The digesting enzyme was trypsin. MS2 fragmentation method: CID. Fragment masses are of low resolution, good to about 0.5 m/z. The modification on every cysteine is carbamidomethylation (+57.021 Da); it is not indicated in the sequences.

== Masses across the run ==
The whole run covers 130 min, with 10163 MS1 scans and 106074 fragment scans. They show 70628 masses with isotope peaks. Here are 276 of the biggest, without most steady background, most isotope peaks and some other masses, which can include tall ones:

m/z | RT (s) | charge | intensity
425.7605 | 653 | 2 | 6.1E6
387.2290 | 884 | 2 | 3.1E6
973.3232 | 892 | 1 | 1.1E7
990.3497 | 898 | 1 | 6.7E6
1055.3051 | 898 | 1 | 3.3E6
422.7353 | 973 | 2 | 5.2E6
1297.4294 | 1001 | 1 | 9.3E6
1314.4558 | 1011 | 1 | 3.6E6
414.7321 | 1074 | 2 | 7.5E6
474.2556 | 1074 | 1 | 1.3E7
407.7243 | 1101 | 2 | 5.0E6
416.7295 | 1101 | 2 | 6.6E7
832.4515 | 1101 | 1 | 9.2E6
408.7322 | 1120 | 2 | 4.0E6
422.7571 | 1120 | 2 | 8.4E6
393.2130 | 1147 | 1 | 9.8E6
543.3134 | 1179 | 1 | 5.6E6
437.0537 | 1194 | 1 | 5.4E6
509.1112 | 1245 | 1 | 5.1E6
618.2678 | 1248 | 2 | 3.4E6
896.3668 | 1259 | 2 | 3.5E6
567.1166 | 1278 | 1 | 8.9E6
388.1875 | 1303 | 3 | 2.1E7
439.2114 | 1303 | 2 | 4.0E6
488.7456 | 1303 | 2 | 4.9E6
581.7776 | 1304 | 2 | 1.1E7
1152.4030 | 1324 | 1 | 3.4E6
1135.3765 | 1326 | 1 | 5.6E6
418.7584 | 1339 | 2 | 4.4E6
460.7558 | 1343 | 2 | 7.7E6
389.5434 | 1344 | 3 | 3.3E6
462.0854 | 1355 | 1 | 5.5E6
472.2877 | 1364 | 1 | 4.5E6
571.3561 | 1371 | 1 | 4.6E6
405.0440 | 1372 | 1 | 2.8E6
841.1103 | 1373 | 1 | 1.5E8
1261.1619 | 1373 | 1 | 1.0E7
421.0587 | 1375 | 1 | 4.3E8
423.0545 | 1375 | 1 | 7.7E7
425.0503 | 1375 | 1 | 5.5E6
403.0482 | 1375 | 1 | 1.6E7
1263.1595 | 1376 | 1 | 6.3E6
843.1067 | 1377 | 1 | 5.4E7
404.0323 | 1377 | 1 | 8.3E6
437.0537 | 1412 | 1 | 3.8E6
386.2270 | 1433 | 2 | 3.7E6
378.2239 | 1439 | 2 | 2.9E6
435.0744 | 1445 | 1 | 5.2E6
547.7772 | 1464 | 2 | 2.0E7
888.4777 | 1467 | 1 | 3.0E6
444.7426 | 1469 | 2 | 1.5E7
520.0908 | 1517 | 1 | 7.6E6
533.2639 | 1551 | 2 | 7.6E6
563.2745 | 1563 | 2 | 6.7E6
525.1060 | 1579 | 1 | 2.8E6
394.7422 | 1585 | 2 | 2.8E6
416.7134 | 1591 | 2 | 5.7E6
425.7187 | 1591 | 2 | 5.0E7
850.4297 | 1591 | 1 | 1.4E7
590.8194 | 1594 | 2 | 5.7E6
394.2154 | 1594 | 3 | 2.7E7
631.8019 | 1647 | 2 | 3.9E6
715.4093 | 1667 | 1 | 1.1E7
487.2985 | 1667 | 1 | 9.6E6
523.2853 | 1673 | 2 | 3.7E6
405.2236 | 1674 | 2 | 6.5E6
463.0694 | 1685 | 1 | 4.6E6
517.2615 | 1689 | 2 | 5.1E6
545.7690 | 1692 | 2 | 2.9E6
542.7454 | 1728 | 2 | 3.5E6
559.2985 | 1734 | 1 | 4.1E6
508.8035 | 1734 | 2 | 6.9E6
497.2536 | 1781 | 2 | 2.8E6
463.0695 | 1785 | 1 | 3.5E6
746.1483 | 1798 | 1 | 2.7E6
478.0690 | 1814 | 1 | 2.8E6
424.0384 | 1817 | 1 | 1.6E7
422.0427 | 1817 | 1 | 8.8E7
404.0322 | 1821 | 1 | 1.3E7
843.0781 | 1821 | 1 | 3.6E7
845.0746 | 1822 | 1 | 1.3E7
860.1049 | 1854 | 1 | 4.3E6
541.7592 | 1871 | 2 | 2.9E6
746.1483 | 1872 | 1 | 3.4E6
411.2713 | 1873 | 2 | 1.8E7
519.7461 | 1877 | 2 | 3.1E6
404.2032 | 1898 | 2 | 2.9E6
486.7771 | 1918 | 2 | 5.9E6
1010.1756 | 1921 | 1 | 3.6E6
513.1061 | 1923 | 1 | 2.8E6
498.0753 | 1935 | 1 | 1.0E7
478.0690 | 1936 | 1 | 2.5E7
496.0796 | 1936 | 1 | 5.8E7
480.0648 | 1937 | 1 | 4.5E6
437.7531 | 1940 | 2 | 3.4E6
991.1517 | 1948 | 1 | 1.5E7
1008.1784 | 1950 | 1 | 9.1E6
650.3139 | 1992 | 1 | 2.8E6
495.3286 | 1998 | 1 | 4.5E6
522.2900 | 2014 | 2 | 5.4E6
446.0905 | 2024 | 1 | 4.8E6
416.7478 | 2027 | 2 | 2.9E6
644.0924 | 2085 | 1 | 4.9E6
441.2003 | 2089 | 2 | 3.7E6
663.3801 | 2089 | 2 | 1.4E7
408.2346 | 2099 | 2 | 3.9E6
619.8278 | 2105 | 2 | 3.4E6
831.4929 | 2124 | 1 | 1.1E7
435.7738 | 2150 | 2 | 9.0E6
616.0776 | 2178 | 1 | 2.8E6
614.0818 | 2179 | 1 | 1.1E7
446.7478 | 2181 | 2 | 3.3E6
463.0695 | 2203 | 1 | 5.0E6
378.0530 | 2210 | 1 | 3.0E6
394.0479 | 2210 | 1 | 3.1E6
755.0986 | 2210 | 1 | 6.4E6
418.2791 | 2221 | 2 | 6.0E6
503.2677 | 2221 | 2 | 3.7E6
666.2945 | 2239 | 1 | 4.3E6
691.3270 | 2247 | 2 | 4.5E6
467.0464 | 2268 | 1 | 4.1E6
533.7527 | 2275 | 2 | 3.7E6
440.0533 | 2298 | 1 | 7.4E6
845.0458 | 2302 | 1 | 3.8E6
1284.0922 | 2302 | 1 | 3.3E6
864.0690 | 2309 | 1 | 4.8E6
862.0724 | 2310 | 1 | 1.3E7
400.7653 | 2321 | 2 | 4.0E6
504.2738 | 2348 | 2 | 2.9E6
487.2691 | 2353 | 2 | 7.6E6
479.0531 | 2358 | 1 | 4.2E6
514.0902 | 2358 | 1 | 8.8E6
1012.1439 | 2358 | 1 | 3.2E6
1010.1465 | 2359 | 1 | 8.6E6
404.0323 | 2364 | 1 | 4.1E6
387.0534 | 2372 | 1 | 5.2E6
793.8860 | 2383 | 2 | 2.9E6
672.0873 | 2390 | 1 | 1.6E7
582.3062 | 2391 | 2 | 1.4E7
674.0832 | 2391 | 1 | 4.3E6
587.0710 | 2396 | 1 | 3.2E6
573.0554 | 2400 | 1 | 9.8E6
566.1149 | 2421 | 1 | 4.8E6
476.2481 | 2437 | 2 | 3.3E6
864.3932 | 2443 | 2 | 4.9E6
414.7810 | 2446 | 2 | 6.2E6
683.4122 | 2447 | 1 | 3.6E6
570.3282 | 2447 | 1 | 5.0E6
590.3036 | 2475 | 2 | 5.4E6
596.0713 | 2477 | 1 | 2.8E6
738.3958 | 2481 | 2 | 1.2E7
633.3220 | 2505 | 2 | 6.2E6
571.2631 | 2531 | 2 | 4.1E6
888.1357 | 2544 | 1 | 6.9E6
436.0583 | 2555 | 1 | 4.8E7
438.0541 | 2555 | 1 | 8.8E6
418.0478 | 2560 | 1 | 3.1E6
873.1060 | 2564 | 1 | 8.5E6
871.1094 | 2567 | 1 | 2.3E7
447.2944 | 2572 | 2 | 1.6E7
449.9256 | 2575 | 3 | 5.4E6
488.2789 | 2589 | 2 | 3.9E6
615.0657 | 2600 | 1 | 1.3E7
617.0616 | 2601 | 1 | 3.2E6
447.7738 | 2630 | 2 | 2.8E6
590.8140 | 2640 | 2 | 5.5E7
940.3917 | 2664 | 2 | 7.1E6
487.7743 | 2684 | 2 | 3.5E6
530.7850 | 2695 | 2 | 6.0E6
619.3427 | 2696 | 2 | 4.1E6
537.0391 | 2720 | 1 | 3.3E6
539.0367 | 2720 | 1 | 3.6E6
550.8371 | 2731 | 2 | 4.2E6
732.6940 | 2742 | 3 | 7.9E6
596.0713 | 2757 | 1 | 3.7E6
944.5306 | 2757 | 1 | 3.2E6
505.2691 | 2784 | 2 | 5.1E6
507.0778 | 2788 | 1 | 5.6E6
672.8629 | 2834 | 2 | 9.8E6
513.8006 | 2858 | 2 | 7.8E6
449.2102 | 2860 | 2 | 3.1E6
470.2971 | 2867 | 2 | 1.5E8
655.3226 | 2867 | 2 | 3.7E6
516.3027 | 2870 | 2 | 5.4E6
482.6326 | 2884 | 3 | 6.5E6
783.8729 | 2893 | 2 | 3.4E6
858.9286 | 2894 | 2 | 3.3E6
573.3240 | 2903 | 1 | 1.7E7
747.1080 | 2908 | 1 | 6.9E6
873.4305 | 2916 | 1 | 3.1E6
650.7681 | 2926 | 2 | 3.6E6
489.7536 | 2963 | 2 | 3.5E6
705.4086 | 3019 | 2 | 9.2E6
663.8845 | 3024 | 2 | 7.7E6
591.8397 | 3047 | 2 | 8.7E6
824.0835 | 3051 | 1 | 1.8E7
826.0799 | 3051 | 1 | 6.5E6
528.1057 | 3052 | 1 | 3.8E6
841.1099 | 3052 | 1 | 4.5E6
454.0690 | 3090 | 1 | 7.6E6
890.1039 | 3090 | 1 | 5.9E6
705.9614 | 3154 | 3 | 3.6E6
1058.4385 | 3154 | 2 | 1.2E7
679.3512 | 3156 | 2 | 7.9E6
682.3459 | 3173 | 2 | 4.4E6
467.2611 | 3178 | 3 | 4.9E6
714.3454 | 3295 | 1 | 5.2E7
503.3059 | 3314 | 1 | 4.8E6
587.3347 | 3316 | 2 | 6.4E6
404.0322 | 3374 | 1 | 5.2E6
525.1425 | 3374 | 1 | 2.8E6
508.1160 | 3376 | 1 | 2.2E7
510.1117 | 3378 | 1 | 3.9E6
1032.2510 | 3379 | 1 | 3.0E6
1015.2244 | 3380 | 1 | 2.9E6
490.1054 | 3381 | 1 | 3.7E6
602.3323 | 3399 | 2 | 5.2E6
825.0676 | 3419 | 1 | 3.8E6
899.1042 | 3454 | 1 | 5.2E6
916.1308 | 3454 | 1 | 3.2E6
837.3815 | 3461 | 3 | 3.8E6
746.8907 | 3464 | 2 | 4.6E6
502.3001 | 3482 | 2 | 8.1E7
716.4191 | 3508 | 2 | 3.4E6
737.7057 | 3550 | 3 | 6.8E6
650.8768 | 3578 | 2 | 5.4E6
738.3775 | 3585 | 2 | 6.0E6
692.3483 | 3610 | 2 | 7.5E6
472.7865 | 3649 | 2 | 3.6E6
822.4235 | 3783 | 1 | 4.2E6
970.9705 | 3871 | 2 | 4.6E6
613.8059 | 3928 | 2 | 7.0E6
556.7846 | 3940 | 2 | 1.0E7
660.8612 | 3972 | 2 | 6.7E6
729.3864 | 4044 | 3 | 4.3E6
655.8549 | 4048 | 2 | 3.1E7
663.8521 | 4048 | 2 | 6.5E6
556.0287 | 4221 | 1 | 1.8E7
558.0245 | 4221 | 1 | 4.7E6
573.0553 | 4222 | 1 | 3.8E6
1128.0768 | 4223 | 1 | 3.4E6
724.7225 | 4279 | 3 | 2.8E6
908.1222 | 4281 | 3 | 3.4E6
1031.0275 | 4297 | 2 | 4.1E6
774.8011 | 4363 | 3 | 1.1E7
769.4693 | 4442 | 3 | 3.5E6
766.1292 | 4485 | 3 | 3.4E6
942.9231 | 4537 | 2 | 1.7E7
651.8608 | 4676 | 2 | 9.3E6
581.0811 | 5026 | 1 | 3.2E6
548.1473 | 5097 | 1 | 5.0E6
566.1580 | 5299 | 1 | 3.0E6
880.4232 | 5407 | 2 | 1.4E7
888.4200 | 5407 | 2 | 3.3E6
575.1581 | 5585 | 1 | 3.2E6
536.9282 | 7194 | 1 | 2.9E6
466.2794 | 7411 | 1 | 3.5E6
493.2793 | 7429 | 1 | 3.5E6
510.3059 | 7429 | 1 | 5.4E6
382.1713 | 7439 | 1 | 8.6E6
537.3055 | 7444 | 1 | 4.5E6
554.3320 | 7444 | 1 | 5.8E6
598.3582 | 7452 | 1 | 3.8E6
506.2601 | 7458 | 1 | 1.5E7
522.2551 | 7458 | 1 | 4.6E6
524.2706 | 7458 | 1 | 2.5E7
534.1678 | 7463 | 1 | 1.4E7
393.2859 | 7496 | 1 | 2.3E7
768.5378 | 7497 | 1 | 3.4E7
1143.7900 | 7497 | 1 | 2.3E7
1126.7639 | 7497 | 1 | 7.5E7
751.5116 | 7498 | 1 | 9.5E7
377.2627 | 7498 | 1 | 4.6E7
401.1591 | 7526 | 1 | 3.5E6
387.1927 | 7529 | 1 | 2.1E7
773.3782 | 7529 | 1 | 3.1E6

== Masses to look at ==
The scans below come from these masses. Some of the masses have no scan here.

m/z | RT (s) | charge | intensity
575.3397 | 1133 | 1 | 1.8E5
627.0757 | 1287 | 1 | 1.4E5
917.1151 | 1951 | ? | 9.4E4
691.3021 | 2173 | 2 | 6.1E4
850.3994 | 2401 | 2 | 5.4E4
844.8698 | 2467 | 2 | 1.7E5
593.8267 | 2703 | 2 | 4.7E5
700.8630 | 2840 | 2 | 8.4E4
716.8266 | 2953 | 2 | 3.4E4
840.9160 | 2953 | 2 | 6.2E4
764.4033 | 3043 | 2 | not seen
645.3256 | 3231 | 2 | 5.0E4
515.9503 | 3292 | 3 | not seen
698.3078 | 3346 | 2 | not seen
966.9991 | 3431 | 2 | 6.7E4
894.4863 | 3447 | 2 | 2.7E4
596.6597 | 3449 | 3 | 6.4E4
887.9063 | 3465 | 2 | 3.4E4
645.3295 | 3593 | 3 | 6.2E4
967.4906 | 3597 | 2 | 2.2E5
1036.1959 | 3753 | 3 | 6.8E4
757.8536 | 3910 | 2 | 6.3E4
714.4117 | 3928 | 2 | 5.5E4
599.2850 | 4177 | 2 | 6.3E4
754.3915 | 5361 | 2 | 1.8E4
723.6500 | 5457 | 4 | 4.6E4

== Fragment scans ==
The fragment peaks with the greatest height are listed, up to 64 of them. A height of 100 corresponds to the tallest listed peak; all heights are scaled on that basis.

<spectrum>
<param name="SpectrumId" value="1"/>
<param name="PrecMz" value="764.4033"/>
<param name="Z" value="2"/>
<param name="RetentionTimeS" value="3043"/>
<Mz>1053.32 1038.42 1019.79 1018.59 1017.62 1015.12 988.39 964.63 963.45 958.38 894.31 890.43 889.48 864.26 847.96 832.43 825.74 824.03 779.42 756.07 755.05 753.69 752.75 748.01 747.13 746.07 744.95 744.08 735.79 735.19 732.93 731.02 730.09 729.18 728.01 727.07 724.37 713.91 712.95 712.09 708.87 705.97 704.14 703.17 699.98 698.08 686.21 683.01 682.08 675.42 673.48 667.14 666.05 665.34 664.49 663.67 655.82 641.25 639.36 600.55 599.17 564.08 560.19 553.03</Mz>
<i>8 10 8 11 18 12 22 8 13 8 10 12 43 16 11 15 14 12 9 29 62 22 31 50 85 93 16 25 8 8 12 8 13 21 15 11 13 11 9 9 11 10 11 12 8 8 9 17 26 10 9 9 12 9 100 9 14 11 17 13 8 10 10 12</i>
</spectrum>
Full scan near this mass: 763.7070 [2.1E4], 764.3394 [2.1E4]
Peaks accounted for: 639.36 b6 | 664.49 y12++ | 755.05 precursor-H2O++ | 832.43 y7 | 889.48 y8 | 890.43 y8 isotope
Proposed sequence: ISPEIVGESVEVNR, very likely, 90%

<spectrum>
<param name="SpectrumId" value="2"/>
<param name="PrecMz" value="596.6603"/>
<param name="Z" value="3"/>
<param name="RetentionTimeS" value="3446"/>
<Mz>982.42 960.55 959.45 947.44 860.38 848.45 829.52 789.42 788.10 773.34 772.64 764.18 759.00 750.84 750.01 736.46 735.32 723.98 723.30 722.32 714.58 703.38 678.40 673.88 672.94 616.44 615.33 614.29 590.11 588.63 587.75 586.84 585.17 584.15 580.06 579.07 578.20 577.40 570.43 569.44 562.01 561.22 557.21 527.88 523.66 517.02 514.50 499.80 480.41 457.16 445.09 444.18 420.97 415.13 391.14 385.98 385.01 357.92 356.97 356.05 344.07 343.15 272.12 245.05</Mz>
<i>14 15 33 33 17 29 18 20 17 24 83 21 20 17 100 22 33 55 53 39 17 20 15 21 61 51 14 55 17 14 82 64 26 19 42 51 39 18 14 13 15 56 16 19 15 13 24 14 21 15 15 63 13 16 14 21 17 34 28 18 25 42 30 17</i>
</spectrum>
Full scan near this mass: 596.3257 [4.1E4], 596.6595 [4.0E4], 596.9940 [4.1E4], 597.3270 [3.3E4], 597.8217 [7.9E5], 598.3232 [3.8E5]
Peaks accounted for: 272.12 y2 | 343.15 y3 | 415.13 y8++ | 444.18 y4 | 445.09 y4 isotope | 480.41 b9++ | 523.66 b10++ | 557.21 y5 | 587.75 b11++ | 614.29 y6 | 615.33 y6 isotope | 616.44 b12++ | 672.94 b13++ | 723.30 b14++ | 750.01 b15-H2O++ | 759.00 b15++ | 789.42 b7 | 860.38 b8 | 959.45 b9 | 960.55 b9 isotope
Proposed sequence: LLAAQEYAVSQGLTAPR, near certain, 99%

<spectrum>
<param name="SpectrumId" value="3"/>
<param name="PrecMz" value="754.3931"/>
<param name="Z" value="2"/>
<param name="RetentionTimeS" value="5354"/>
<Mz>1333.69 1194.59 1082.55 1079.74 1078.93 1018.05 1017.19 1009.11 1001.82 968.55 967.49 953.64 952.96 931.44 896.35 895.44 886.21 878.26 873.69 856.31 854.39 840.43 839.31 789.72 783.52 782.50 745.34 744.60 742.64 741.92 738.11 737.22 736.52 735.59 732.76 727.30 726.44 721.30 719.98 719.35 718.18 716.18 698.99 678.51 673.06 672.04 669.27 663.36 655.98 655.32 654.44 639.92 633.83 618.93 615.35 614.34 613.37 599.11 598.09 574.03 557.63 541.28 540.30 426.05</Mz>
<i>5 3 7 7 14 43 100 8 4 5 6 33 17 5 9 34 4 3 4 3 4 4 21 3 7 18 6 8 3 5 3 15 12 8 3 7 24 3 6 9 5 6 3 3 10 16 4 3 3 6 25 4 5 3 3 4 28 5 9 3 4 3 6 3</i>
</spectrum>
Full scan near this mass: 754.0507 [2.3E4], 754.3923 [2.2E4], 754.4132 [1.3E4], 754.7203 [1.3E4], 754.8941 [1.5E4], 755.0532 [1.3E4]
Peaks accounted for: 426.05 b3 | 613.37 y5 | 614.34 y5 isotope | 669.27 b5 | 726.44 y6 | 727.30 y6 isotope | 745.34 precursor-H2O++ | 782.50 b6 | 783.52 b6 isotope | 895.44 b7 | 896.35 b7 isotope | 967.49 y8 | 1082.55 y9 | 1333.69 b11
Proposed sequence: DYFDQILPDIIR, near certain, 99%

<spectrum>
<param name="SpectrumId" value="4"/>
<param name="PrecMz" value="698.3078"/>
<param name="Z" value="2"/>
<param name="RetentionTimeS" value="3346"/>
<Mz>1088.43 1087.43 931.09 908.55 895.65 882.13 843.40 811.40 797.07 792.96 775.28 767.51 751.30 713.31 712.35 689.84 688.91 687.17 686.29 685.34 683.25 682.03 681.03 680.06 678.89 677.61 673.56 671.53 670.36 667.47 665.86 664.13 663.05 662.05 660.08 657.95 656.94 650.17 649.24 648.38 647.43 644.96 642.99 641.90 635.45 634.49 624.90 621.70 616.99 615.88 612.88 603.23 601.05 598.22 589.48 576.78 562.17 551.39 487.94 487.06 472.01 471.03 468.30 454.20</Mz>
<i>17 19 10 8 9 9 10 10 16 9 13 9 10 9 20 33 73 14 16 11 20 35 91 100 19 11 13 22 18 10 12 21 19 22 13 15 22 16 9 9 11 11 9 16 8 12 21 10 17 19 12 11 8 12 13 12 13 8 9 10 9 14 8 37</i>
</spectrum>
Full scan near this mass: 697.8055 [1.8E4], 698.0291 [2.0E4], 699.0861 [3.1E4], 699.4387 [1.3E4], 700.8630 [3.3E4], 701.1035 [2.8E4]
Peaks accounted for: 688.91 precursor-H2O++ | 712.35 y6 | 713.31 y6 isotope | 811.40 y7 | 1087.43 y9
Proposed sequence: FCFEVSTGEYR at M+1, toss-up, 55%

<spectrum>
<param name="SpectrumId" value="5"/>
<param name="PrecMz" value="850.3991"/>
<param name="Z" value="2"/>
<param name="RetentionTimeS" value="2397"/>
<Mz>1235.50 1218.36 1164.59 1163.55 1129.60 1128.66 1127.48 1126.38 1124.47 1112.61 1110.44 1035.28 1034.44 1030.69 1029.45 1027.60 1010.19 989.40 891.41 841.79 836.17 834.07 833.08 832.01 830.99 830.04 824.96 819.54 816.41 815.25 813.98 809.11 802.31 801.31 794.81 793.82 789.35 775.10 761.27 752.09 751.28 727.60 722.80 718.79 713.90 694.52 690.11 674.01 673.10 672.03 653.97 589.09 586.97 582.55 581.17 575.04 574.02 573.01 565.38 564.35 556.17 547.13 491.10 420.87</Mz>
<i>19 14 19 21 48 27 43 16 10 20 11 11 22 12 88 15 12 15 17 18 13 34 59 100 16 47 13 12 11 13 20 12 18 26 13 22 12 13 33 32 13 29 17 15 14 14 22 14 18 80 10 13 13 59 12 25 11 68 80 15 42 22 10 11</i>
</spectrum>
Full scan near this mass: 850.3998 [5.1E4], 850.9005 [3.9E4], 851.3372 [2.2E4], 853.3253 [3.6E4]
Peaks accounted for: 653.97 y13++ | 690.11 y6 | 761.27 y7 | 1010.19 b10 | 1034.44 y10 | 1035.28 y10 isotope | 1124.47 b11 | 1235.50 y12
Proposed sequence: VFFANSGSEANDSQVK, near certain, 99%

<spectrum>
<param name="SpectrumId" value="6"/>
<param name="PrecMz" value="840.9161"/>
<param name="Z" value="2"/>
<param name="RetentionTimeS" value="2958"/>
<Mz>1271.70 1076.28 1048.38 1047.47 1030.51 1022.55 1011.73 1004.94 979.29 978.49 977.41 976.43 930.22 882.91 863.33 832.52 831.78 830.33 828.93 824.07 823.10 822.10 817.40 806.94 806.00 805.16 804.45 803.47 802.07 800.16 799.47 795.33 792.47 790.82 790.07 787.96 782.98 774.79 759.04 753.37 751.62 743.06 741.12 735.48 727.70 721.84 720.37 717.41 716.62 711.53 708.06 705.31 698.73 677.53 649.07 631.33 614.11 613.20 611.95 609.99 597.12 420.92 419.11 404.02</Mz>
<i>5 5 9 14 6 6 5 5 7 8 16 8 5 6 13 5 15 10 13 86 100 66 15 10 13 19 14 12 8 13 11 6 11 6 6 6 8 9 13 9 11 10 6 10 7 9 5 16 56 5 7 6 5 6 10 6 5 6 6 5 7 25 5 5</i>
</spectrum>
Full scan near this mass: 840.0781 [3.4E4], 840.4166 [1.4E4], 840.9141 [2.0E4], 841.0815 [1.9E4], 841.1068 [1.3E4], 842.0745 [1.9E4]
Peaks accounted for: 631.33 y6-H2O | 649.07 y6 | 716.62 y14++ | 799.47 b8-H2O | 817.40 b8 | 863.33 y8 | 976.43 y9 | 1030.51 y10-NH3 | 1047.47 y10 | 1048.38 y10 isotope | 1271.70 b13-H2O
Proposed sequence: FTPSTVAIDVNSGESR at M+1, likely, 80%

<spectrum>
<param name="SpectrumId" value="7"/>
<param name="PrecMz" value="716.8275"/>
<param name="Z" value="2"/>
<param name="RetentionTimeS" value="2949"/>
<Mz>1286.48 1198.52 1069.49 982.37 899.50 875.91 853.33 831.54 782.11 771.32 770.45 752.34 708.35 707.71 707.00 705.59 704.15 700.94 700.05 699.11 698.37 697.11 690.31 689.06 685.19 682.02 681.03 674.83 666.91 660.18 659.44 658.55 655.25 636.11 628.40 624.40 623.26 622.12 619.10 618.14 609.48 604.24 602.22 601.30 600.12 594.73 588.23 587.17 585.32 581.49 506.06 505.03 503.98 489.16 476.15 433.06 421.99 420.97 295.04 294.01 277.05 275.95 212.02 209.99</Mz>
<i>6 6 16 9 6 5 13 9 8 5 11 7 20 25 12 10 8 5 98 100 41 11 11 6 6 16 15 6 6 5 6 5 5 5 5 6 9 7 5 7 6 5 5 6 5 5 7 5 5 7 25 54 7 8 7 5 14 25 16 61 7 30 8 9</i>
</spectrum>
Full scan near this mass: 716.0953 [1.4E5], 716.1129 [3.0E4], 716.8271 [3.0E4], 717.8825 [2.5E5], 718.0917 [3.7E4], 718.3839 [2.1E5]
Peaks accounted for: 433.06 b4-H2O | 476.15 y4 | 623.26 y5 | 707.71 precursor-H2O++ | 752.34 y6 | 853.33 y7 | 982.37 y8 | 1069.49 y9 | 1198.52 y10 | 1286.48 b11
Proposed sequence: FSESETEFSELK, very likely, 90%

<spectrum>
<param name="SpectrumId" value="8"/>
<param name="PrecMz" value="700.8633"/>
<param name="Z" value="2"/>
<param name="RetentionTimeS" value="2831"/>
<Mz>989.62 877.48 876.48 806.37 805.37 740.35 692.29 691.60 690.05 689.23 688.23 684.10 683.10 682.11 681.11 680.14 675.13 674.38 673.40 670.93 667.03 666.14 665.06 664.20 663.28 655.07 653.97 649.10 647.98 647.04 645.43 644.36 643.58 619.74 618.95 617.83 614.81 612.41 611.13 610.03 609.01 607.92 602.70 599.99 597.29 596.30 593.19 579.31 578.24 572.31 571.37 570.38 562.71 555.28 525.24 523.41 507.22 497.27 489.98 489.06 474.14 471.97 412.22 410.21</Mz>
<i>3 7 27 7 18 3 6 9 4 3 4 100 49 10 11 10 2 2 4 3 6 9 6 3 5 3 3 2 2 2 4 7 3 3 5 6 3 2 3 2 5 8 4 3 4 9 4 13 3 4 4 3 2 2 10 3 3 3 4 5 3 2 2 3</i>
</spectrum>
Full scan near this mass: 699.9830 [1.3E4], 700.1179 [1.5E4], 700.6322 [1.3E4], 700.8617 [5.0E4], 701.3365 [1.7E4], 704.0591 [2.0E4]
Peaks accounted for: 412.22 b5 | 497.27 a6 | 507.22 b6-H2O | 525.24 b6 | 578.24 b7-H2O | 579.31 y11++ | 596.30 b7 | 597.29 b7 isotope | 691.60 precursor-H2O++ | 805.37 y7 | 806.37 y7 isotope | 876.48 y8 | 877.48 y8 isotope
Proposed sequence: DAGPAIAPVSYPSR, near certain, 98%

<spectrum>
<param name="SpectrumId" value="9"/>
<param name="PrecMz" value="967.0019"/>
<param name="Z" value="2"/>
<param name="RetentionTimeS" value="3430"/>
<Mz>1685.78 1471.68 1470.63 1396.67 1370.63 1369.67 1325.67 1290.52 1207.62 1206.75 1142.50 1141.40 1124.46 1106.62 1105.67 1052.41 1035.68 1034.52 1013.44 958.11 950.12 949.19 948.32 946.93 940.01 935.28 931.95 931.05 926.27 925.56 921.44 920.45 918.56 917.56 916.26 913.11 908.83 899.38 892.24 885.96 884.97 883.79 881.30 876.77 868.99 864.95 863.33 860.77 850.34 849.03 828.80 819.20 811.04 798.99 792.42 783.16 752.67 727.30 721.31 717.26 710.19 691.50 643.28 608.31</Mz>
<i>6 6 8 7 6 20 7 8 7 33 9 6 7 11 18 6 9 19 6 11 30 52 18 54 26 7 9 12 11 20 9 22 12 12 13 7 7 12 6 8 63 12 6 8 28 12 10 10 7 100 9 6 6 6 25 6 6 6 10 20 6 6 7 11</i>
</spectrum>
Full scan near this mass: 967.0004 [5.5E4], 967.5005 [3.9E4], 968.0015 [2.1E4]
Peaks accounted for: 608.31 y6 | 721.31 y7 | 727.30 b6 | 792.42 y8 | 863.33 y9 | 881.30 b8-H2O | 899.38 b8 | 920.45 y10 | 921.44 y10 isotope | 958.11 precursor-H2O++ | 1013.44 b9 | 1034.52 y11 | 1035.68 y11 isotope | 1052.41 b10-H2O | 1105.67 y12 | 1106.62 y12 isotope | 1124.46 b11-NH3 | 1141.40 b11 | 1206.75 y13 | 1207.62 y13 isotope | 1325.67 b13 | 1369.67 y14 | 1370.63 y14 isotope | 1470.63 y15 | 1471.68 y15 isotope | 1685.78 b17
Proposed sequence: FTLTTYTANGAAITATSTK, near certain, 99%

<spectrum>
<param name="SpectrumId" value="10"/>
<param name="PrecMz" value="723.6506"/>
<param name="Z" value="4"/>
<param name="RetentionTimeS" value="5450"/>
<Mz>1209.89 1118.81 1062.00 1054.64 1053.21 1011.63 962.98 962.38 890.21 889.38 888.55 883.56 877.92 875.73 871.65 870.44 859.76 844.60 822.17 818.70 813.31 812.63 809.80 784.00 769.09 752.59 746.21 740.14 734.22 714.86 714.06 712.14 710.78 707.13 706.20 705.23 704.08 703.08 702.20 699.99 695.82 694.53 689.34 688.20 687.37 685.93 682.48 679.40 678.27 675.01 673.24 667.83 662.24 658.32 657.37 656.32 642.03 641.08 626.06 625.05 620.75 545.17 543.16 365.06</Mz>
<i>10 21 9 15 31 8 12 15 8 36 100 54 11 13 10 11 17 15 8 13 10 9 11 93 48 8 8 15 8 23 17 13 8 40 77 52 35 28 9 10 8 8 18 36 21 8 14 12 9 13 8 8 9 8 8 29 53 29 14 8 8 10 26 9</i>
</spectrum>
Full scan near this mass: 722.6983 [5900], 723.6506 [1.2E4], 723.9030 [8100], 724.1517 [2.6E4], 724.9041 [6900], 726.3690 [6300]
Peaks accounted for: 543.16 y5 or b5 | 656.32 y6 or b6 | 678.27 b12++ | 746.21 y20+++ or b20+++ | 769.09 y14++ | 784.00 y21+++ or b21+++ | 818.70 y15++ | 870.44 y8 | 883.56 b24+++ or y16++ | 888.55 y24+++ | 1011.63 b18++ | 1054.64 y19++ | 1062.00 b19++ | 1118.81 y20++ or b20++
Proposed sequence: DLSNLIKPEDMVTSEHLVTLLSIVPK, near certain, 99%

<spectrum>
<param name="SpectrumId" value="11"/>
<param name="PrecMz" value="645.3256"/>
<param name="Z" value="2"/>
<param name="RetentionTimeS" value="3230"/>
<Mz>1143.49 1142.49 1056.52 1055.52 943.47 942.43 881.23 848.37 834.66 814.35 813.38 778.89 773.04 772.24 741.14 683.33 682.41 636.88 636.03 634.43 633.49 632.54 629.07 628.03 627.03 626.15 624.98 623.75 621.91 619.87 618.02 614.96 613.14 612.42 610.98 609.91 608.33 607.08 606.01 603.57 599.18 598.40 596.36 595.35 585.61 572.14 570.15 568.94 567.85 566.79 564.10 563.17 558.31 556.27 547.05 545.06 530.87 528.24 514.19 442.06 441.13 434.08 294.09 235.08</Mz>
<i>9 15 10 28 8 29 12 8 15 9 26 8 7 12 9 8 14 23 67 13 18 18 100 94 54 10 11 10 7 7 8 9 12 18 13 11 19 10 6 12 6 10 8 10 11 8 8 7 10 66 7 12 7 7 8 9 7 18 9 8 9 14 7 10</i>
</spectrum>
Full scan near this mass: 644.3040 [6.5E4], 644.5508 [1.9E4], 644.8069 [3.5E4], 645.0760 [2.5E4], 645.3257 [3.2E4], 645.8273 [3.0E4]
Peaks accounted for: 235.08 b2 | 528.24 y9++ | 595.35 y5 | 608.33 b5 | 636.03 precursor-H2O++ | 682.41 y6 | 683.33 y6 isotope | 813.38 y7 | 814.35 y7 isotope | 942.43 y8 | 943.47 y8 isotope | 1055.52 y9 | 1056.52 y9 isotope
Proposed sequence: YALEMSSVVYK, near certain, 99%

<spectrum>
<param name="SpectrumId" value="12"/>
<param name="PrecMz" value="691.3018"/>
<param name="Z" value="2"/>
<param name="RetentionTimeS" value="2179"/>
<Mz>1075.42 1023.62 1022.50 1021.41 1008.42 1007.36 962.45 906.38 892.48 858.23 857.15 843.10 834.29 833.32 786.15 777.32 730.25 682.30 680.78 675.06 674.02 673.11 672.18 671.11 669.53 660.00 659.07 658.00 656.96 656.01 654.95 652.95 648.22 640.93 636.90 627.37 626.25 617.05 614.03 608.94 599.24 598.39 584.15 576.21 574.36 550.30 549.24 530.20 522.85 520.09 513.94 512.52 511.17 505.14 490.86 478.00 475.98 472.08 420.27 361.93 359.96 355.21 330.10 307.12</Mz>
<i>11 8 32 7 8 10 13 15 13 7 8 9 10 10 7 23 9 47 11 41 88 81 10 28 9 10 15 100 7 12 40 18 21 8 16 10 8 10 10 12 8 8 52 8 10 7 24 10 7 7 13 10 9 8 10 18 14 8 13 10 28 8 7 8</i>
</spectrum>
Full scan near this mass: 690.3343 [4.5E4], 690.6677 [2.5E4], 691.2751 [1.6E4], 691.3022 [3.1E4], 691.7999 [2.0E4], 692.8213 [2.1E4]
Peaks accounted for: 307.12 y2 | 420.27 y3 | 475.98 b4 | 549.24 y4 | 550.30 y4 isotope | 584.15 y9++ | 648.22 y5 | 682.30 precursor-H2O++ | 777.32 y6 | 833.32 b7 | 906.38 y7 | 962.45 b8 | 1007.36 y8 | 1008.42 y8 isotope | 1075.42 b9
Proposed sequence: VDCTEEVELCK, near certain, 99%

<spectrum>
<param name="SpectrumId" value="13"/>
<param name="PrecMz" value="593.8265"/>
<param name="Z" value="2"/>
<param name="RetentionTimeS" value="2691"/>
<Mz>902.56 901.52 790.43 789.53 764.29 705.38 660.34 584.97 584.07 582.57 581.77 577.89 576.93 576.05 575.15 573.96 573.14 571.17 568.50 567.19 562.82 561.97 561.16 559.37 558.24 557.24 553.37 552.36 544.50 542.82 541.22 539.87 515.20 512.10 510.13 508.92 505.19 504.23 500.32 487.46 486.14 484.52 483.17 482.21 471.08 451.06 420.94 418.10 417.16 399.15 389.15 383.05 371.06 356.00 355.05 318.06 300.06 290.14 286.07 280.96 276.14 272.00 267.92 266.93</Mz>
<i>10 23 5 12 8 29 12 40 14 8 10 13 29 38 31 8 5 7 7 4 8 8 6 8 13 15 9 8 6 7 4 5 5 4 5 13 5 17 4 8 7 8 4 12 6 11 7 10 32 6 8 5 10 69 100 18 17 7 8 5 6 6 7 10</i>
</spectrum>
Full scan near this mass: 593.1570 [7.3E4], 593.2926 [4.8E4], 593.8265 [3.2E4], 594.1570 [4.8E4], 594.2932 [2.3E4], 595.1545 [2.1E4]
Peaks accounted for: 286.07 b3 | 383.05 b4 | 482.21 b5 | 483.17 b5 isotope | 508.92 y9++ | 561.16 b6-H2O | 584.97 precursor-H2O++ | 705.38 y6 | 901.52 y8 | 902.56 y8 isotope
Proposed sequence: LGDPVPLYANK, very likely, 90%

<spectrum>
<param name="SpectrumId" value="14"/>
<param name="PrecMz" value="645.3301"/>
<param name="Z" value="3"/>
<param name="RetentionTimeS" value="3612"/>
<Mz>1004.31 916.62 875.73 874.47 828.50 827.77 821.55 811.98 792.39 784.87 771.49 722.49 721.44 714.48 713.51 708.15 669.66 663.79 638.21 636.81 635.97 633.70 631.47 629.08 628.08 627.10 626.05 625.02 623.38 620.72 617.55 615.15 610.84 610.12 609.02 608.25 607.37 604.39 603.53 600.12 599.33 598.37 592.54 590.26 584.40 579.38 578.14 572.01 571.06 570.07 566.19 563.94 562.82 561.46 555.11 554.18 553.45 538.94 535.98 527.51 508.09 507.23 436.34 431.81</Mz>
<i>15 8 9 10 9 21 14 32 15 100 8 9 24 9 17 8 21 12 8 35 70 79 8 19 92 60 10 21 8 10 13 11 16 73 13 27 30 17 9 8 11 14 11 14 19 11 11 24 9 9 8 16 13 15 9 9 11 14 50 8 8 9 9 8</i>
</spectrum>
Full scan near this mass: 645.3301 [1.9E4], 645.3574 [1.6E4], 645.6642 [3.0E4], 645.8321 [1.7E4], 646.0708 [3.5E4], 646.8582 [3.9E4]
Peaks accounted for: 436.34 y4 | 507.23 y5 | 535.98 b10++ | 572.01 b11++ | 590.26 y6-H2O | 604.39 y13++ | 607.37 b12++ | 663.79 b13++ | 721.44 y7 | 722.49 y7 isotope | 792.39 y8 | 828.50 b7
Proposed sequence: FTLTTYTAN(deam)GAAITATSTK, likely, 80%

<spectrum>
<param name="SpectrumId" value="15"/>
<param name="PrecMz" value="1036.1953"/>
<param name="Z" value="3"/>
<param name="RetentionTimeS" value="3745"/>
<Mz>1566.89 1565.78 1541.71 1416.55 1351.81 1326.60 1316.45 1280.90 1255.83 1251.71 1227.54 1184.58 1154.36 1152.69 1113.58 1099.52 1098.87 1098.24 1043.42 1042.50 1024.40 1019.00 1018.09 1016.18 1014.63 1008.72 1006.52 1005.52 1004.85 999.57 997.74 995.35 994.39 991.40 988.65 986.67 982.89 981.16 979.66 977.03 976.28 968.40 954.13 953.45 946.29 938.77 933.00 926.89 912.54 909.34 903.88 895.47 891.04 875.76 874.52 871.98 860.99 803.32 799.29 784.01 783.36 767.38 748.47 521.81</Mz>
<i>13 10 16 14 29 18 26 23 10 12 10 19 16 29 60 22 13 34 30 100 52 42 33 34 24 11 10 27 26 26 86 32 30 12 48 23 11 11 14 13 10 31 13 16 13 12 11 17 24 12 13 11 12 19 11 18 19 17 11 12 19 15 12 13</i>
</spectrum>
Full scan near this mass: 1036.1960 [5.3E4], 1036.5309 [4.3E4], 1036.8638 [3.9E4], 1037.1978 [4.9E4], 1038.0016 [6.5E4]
Peaks accounted for: 521.81 y12++ | 783.36 y19++ | 803.32 y9 | 874.52 y10 | 891.04 b20++ | 895.47 b8-NH3 or y23-H2O++ | 912.54 b8 | 933.00 y24++ | 988.65 b23-H2O++ | 997.74 b23++ | 999.57 b9 | 1042.50 y12 | 1043.42 y12 isotope | 1098.24 y28++ | 1113.58 y13 | 1152.69 b27++ | 1184.58 y14 | 1280.90 b31++ | 1316.45 b32++ or y32-H2O++ | 1326.60 y16 | 1351.81 b33++ | 1416.55 b34++ | 1541.71 b17 | 1565.78 y19
Proposed sequence: RSVDDLILSVGSGGGGAPAAAAAAPAAGGAAAAEEK, near certain, 99%

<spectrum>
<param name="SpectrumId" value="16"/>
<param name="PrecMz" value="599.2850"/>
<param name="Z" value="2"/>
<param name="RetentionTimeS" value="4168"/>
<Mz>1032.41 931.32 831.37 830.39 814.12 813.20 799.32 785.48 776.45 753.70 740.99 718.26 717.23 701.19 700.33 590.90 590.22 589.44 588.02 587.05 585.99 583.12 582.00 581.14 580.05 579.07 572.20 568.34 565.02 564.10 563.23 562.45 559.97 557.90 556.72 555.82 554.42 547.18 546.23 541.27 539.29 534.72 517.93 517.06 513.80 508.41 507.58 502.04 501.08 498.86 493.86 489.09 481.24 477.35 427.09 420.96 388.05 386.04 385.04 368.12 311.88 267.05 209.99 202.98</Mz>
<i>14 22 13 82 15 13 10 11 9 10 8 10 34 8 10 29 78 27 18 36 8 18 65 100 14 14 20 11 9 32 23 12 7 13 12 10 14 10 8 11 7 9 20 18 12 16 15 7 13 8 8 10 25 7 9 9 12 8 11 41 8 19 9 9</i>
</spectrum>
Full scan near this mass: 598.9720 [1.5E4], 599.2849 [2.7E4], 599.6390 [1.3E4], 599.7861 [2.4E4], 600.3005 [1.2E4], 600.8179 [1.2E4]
Peaks accounted for: 267.05 y2 | 368.12 y3 | 385.04 b4-NH3 | 481.24 y4 | 489.09 b5 | 590.22 precursor-H2O++ | 717.23 b7 | 718.26 b7 isotope | 830.39 b8 | 831.37 b8 isotope | 931.32 b9 | 1032.41 b10
Proposed sequence: ANSESDLLTTF, near certain, 99%

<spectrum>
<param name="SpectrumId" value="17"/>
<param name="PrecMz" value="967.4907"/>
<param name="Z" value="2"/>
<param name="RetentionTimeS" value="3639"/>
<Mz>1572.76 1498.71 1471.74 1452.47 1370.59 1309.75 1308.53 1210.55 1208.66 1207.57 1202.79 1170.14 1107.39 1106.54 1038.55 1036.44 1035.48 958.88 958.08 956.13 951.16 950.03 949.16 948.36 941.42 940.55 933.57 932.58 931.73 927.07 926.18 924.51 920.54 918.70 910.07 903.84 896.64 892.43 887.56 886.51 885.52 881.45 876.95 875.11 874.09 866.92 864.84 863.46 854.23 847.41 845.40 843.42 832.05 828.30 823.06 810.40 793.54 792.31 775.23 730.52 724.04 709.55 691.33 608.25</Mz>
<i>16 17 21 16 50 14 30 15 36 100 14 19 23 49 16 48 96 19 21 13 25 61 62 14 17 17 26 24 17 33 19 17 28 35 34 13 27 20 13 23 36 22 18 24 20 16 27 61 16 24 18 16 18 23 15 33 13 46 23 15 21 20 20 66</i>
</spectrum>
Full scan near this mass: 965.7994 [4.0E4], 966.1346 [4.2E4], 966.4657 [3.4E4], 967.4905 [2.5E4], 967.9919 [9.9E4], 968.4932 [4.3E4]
Compared with scan 9, this peptide measures about 0.98 Da heavier. The peaks in common include that scan's y6, y8, y9 and y10.
Peaks accounted for: 608.25 y6 | 792.31 y8 | 810.40 b7-H2O | 828.30 b7 | 843.42 y17++ | 845.40 y9-H2O | 863.46 y9 | 881.45 b8-H2O | 920.54 y10 | 1035.48 y11 | 1036.44 y11 isotope | 1106.54 y12 | 1107.39 y12 isotope | 1207.57 y13 | 1208.66 y13 isotope | 1370.59 y14 | 1471.74 y15 | 1498.71 b15 | 1572.76 y16
Proposed sequence: FTLTTYTAN(deam)GAAITATSTK, near certain, 99%

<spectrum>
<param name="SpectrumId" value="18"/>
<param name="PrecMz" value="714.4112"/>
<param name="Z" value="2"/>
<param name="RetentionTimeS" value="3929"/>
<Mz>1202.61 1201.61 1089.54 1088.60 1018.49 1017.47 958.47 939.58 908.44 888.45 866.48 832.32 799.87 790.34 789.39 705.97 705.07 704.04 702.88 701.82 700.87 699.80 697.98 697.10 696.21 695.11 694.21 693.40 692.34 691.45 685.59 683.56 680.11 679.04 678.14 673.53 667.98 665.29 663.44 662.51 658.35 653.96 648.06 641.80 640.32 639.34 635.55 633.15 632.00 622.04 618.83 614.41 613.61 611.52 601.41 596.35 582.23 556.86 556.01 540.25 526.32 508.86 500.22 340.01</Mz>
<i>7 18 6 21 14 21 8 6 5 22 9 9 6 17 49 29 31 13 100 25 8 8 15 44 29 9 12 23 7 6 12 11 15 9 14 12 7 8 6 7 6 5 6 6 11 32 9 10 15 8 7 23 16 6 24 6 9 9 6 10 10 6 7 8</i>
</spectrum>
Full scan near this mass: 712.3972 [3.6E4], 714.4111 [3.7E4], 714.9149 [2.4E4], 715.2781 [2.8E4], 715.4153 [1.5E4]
Peaks accounted for: 500.22 y9-H2O++ | 540.25 b5 | 601.41 y11++ | 639.34 b6 | 640.32 b6 isotope | 692.34 y6 | 705.07 precursor-H2O++ | 789.39 y7 | 790.34 y7 isotope | 888.45 y8 | 1017.47 y9 | 1018.49 y9 isotope | 1088.60 y10 | 1089.54 y10 isotope | 1201.61 y11 | 1202.61 y11 isotope
Proposed sequence: ILIAEVPTMAIEK, near certain, 99%

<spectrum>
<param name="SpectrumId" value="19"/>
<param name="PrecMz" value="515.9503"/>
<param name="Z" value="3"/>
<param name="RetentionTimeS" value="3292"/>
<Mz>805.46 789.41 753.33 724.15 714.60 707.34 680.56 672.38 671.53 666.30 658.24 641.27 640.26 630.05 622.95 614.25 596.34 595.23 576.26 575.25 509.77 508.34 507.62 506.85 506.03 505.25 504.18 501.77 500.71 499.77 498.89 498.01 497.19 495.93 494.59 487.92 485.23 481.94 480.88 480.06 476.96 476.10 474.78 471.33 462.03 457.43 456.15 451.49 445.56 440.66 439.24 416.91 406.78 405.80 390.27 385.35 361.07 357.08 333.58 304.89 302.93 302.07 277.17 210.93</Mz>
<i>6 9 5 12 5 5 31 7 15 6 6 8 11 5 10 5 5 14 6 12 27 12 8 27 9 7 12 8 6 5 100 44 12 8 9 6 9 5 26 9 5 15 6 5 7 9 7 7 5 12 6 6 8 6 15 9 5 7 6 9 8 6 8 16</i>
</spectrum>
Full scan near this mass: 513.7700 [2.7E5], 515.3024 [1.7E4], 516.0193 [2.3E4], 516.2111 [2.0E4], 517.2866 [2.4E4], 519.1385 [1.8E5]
Peaks accounted for: 302.07 b3 | 361.07 y3 | 390.27 y7++ | 440.66 b8++ | 508.34 y4 | 595.23 y5 | 596.34 y5 isotope | 622.95 y11++ | 666.30 y6 | 671.53 y12-H2O++ | 680.56 y12++ | 724.15 y13++
Proposed sequence: VSDIRPVLASFEGR, near certain, 99%

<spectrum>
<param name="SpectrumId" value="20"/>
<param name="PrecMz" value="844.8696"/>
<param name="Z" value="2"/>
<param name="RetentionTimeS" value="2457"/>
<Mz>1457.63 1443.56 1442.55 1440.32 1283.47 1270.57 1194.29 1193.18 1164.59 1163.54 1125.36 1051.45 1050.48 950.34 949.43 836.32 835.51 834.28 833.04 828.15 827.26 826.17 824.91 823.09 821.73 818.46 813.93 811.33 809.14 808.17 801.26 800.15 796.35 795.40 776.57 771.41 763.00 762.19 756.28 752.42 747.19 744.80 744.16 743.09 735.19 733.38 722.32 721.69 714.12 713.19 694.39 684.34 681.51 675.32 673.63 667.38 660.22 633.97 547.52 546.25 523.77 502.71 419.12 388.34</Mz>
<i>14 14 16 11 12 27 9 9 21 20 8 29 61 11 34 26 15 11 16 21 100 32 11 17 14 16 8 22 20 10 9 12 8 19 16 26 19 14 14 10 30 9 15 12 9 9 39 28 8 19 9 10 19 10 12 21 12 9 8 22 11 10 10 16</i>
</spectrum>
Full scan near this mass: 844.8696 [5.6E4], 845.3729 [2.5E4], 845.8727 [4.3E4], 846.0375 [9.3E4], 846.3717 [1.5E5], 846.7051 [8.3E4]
Peaks accounted for: 388.34 y4 | 419.12 b4 | 546.25 y6 | 675.32 y7 | 771.41 y15++ | 835.51 y8 | 949.43 y9 | 950.34 y9 isotope | 1050.48 y10 | 1051.45 y10 isotope | 1125.36 b10-H2O | 1270.57 y12 | 1283.47 b12-H2O | 1442.55 y14 | 1443.56 y14 isotope | 1457.63 b14
Proposed sequence: FVGDGYTNCEASGVGR, near certain, 99%

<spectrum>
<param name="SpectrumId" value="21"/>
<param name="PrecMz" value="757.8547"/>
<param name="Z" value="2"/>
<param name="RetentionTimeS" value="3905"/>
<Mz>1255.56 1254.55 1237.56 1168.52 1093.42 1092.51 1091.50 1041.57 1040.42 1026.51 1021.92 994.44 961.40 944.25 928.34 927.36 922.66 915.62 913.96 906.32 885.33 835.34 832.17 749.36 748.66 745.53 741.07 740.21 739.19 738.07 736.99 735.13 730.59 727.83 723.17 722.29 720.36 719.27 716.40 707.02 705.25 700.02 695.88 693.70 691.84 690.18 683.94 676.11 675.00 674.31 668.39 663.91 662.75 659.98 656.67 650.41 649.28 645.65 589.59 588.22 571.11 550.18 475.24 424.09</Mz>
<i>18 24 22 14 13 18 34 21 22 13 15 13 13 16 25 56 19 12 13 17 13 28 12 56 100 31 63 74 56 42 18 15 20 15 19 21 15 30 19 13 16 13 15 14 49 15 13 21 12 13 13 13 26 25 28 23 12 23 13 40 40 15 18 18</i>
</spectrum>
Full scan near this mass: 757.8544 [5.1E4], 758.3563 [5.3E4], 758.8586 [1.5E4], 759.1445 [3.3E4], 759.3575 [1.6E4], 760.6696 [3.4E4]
Peaks accounted for: 424.09 y4 | 475.24 b4 | 571.11 y5 | 588.22 b5 | 748.66 precursor-H2O++ | 927.36 y9 | 928.34 y9 isotope | 1040.42 y10 | 1091.50 b10 | 1092.51 b10 isotope | 1168.52 y11 | 1237.56 b11-NH3 | 1254.55 b11 | 1255.56 b11 isotope
Proposed sequence: AQFQIGNNAFYGAN, near certain, 99%

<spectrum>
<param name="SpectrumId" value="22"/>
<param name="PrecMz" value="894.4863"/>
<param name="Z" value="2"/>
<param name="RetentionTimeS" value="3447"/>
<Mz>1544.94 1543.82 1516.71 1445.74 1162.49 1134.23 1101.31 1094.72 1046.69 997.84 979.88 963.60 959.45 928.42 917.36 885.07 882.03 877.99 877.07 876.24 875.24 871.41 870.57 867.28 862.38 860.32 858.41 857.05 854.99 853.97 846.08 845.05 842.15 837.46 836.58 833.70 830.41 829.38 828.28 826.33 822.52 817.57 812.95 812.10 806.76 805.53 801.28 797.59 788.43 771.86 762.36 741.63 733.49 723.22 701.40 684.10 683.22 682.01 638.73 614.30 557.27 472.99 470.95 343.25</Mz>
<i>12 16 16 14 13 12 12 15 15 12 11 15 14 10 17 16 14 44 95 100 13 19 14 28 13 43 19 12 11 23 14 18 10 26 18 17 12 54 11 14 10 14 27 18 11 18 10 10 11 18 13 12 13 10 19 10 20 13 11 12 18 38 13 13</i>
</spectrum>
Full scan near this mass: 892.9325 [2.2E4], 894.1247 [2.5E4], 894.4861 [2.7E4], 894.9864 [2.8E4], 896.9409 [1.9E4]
The same neutral mass as scan 2, at another charge and at about the same time. Recurring here: that scan's b8, b9, y3, y5 and y6.
Peaks accounted for: 343.25 y3 | 557.27 y5 | 614.30 y6 | 829.38 y8 | 830.41 y8 isotope | 860.32 b8 | 928.42 y9 | 959.45 b9 | 1162.49 y11 | 1445.74 b14 | 1516.71 b15
Proposed sequence: LLAAQEYAVSQGLTAPR, near certain, 99%

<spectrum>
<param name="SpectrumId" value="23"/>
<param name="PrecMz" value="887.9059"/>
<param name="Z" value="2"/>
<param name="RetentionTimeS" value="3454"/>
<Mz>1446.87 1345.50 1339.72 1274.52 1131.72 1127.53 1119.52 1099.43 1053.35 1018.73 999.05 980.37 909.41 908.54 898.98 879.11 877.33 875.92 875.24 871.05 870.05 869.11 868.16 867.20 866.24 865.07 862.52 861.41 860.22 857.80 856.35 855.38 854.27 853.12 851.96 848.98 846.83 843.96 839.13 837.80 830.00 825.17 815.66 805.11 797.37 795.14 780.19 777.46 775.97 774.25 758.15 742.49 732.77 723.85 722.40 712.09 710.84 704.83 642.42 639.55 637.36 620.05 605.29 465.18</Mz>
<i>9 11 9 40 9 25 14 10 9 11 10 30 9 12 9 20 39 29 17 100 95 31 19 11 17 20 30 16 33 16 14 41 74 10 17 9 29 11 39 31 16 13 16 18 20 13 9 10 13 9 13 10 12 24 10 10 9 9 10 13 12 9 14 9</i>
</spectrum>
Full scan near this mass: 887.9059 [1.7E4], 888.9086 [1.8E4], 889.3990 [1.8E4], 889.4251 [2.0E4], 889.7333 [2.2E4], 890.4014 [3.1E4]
Peaks accounted for: 637.36 y6 | 723.85 y13++ | 777.46 b8-H2O | 879.11 precursor-H2O++ | 980.37 y9 | 1127.53 y10 | 1274.52 y11 | 1339.72 b13 | 1345.50 y12
Proposed sequence: SGIATAFFNDNNSSMAK, near certain, 99%

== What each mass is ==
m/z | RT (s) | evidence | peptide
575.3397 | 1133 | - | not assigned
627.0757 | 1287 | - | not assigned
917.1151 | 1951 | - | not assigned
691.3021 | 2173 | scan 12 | VDCTEEVELCK
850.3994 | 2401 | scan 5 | VFFANSGSEANDSQVK
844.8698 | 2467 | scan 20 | FVGDGYTNCEASGVGR
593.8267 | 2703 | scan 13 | LGDPVPLYANK
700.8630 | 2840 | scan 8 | DAGPAIAPVSYPSR
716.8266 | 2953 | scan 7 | FSESETEFSELK
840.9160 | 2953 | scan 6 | FTPSTVAIDVNSGESR at M+1 (uncertain)
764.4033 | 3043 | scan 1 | ISPEIVGESVEVNR
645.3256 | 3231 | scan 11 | YALEMSSVVYK
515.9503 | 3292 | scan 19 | VSDIRPVLASFEGR
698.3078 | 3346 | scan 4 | FCFEVSTGEYR at M+1 (uncertain)
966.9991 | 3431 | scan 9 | FTLTTYTANGAAITATSTK
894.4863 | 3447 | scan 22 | LLAAQEYAVSQGLTAPR
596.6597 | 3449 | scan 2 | LLAAQEYAVSQGLTAPR
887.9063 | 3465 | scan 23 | SGIATAFFNDNNSSMAK
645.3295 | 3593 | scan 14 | FTLTTYTAN(deam)GAAITATSTK (uncertain)
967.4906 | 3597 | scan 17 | FTLTTYTAN(deam)GAAITATSTK
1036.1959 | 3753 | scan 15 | RSVDDLILSVGSGGGGAPAAAAAAPAAGGAAAAEEK
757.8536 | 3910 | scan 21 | AQFQIGNNAFYGAN
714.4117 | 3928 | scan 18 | ILIAEVPTMAIEK
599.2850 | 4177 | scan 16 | ANSESDLLTTF
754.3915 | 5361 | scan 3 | DYFDQILPDIIR
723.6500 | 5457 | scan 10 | DLSNLIKPEDMVTSEHLVTLLSIVPK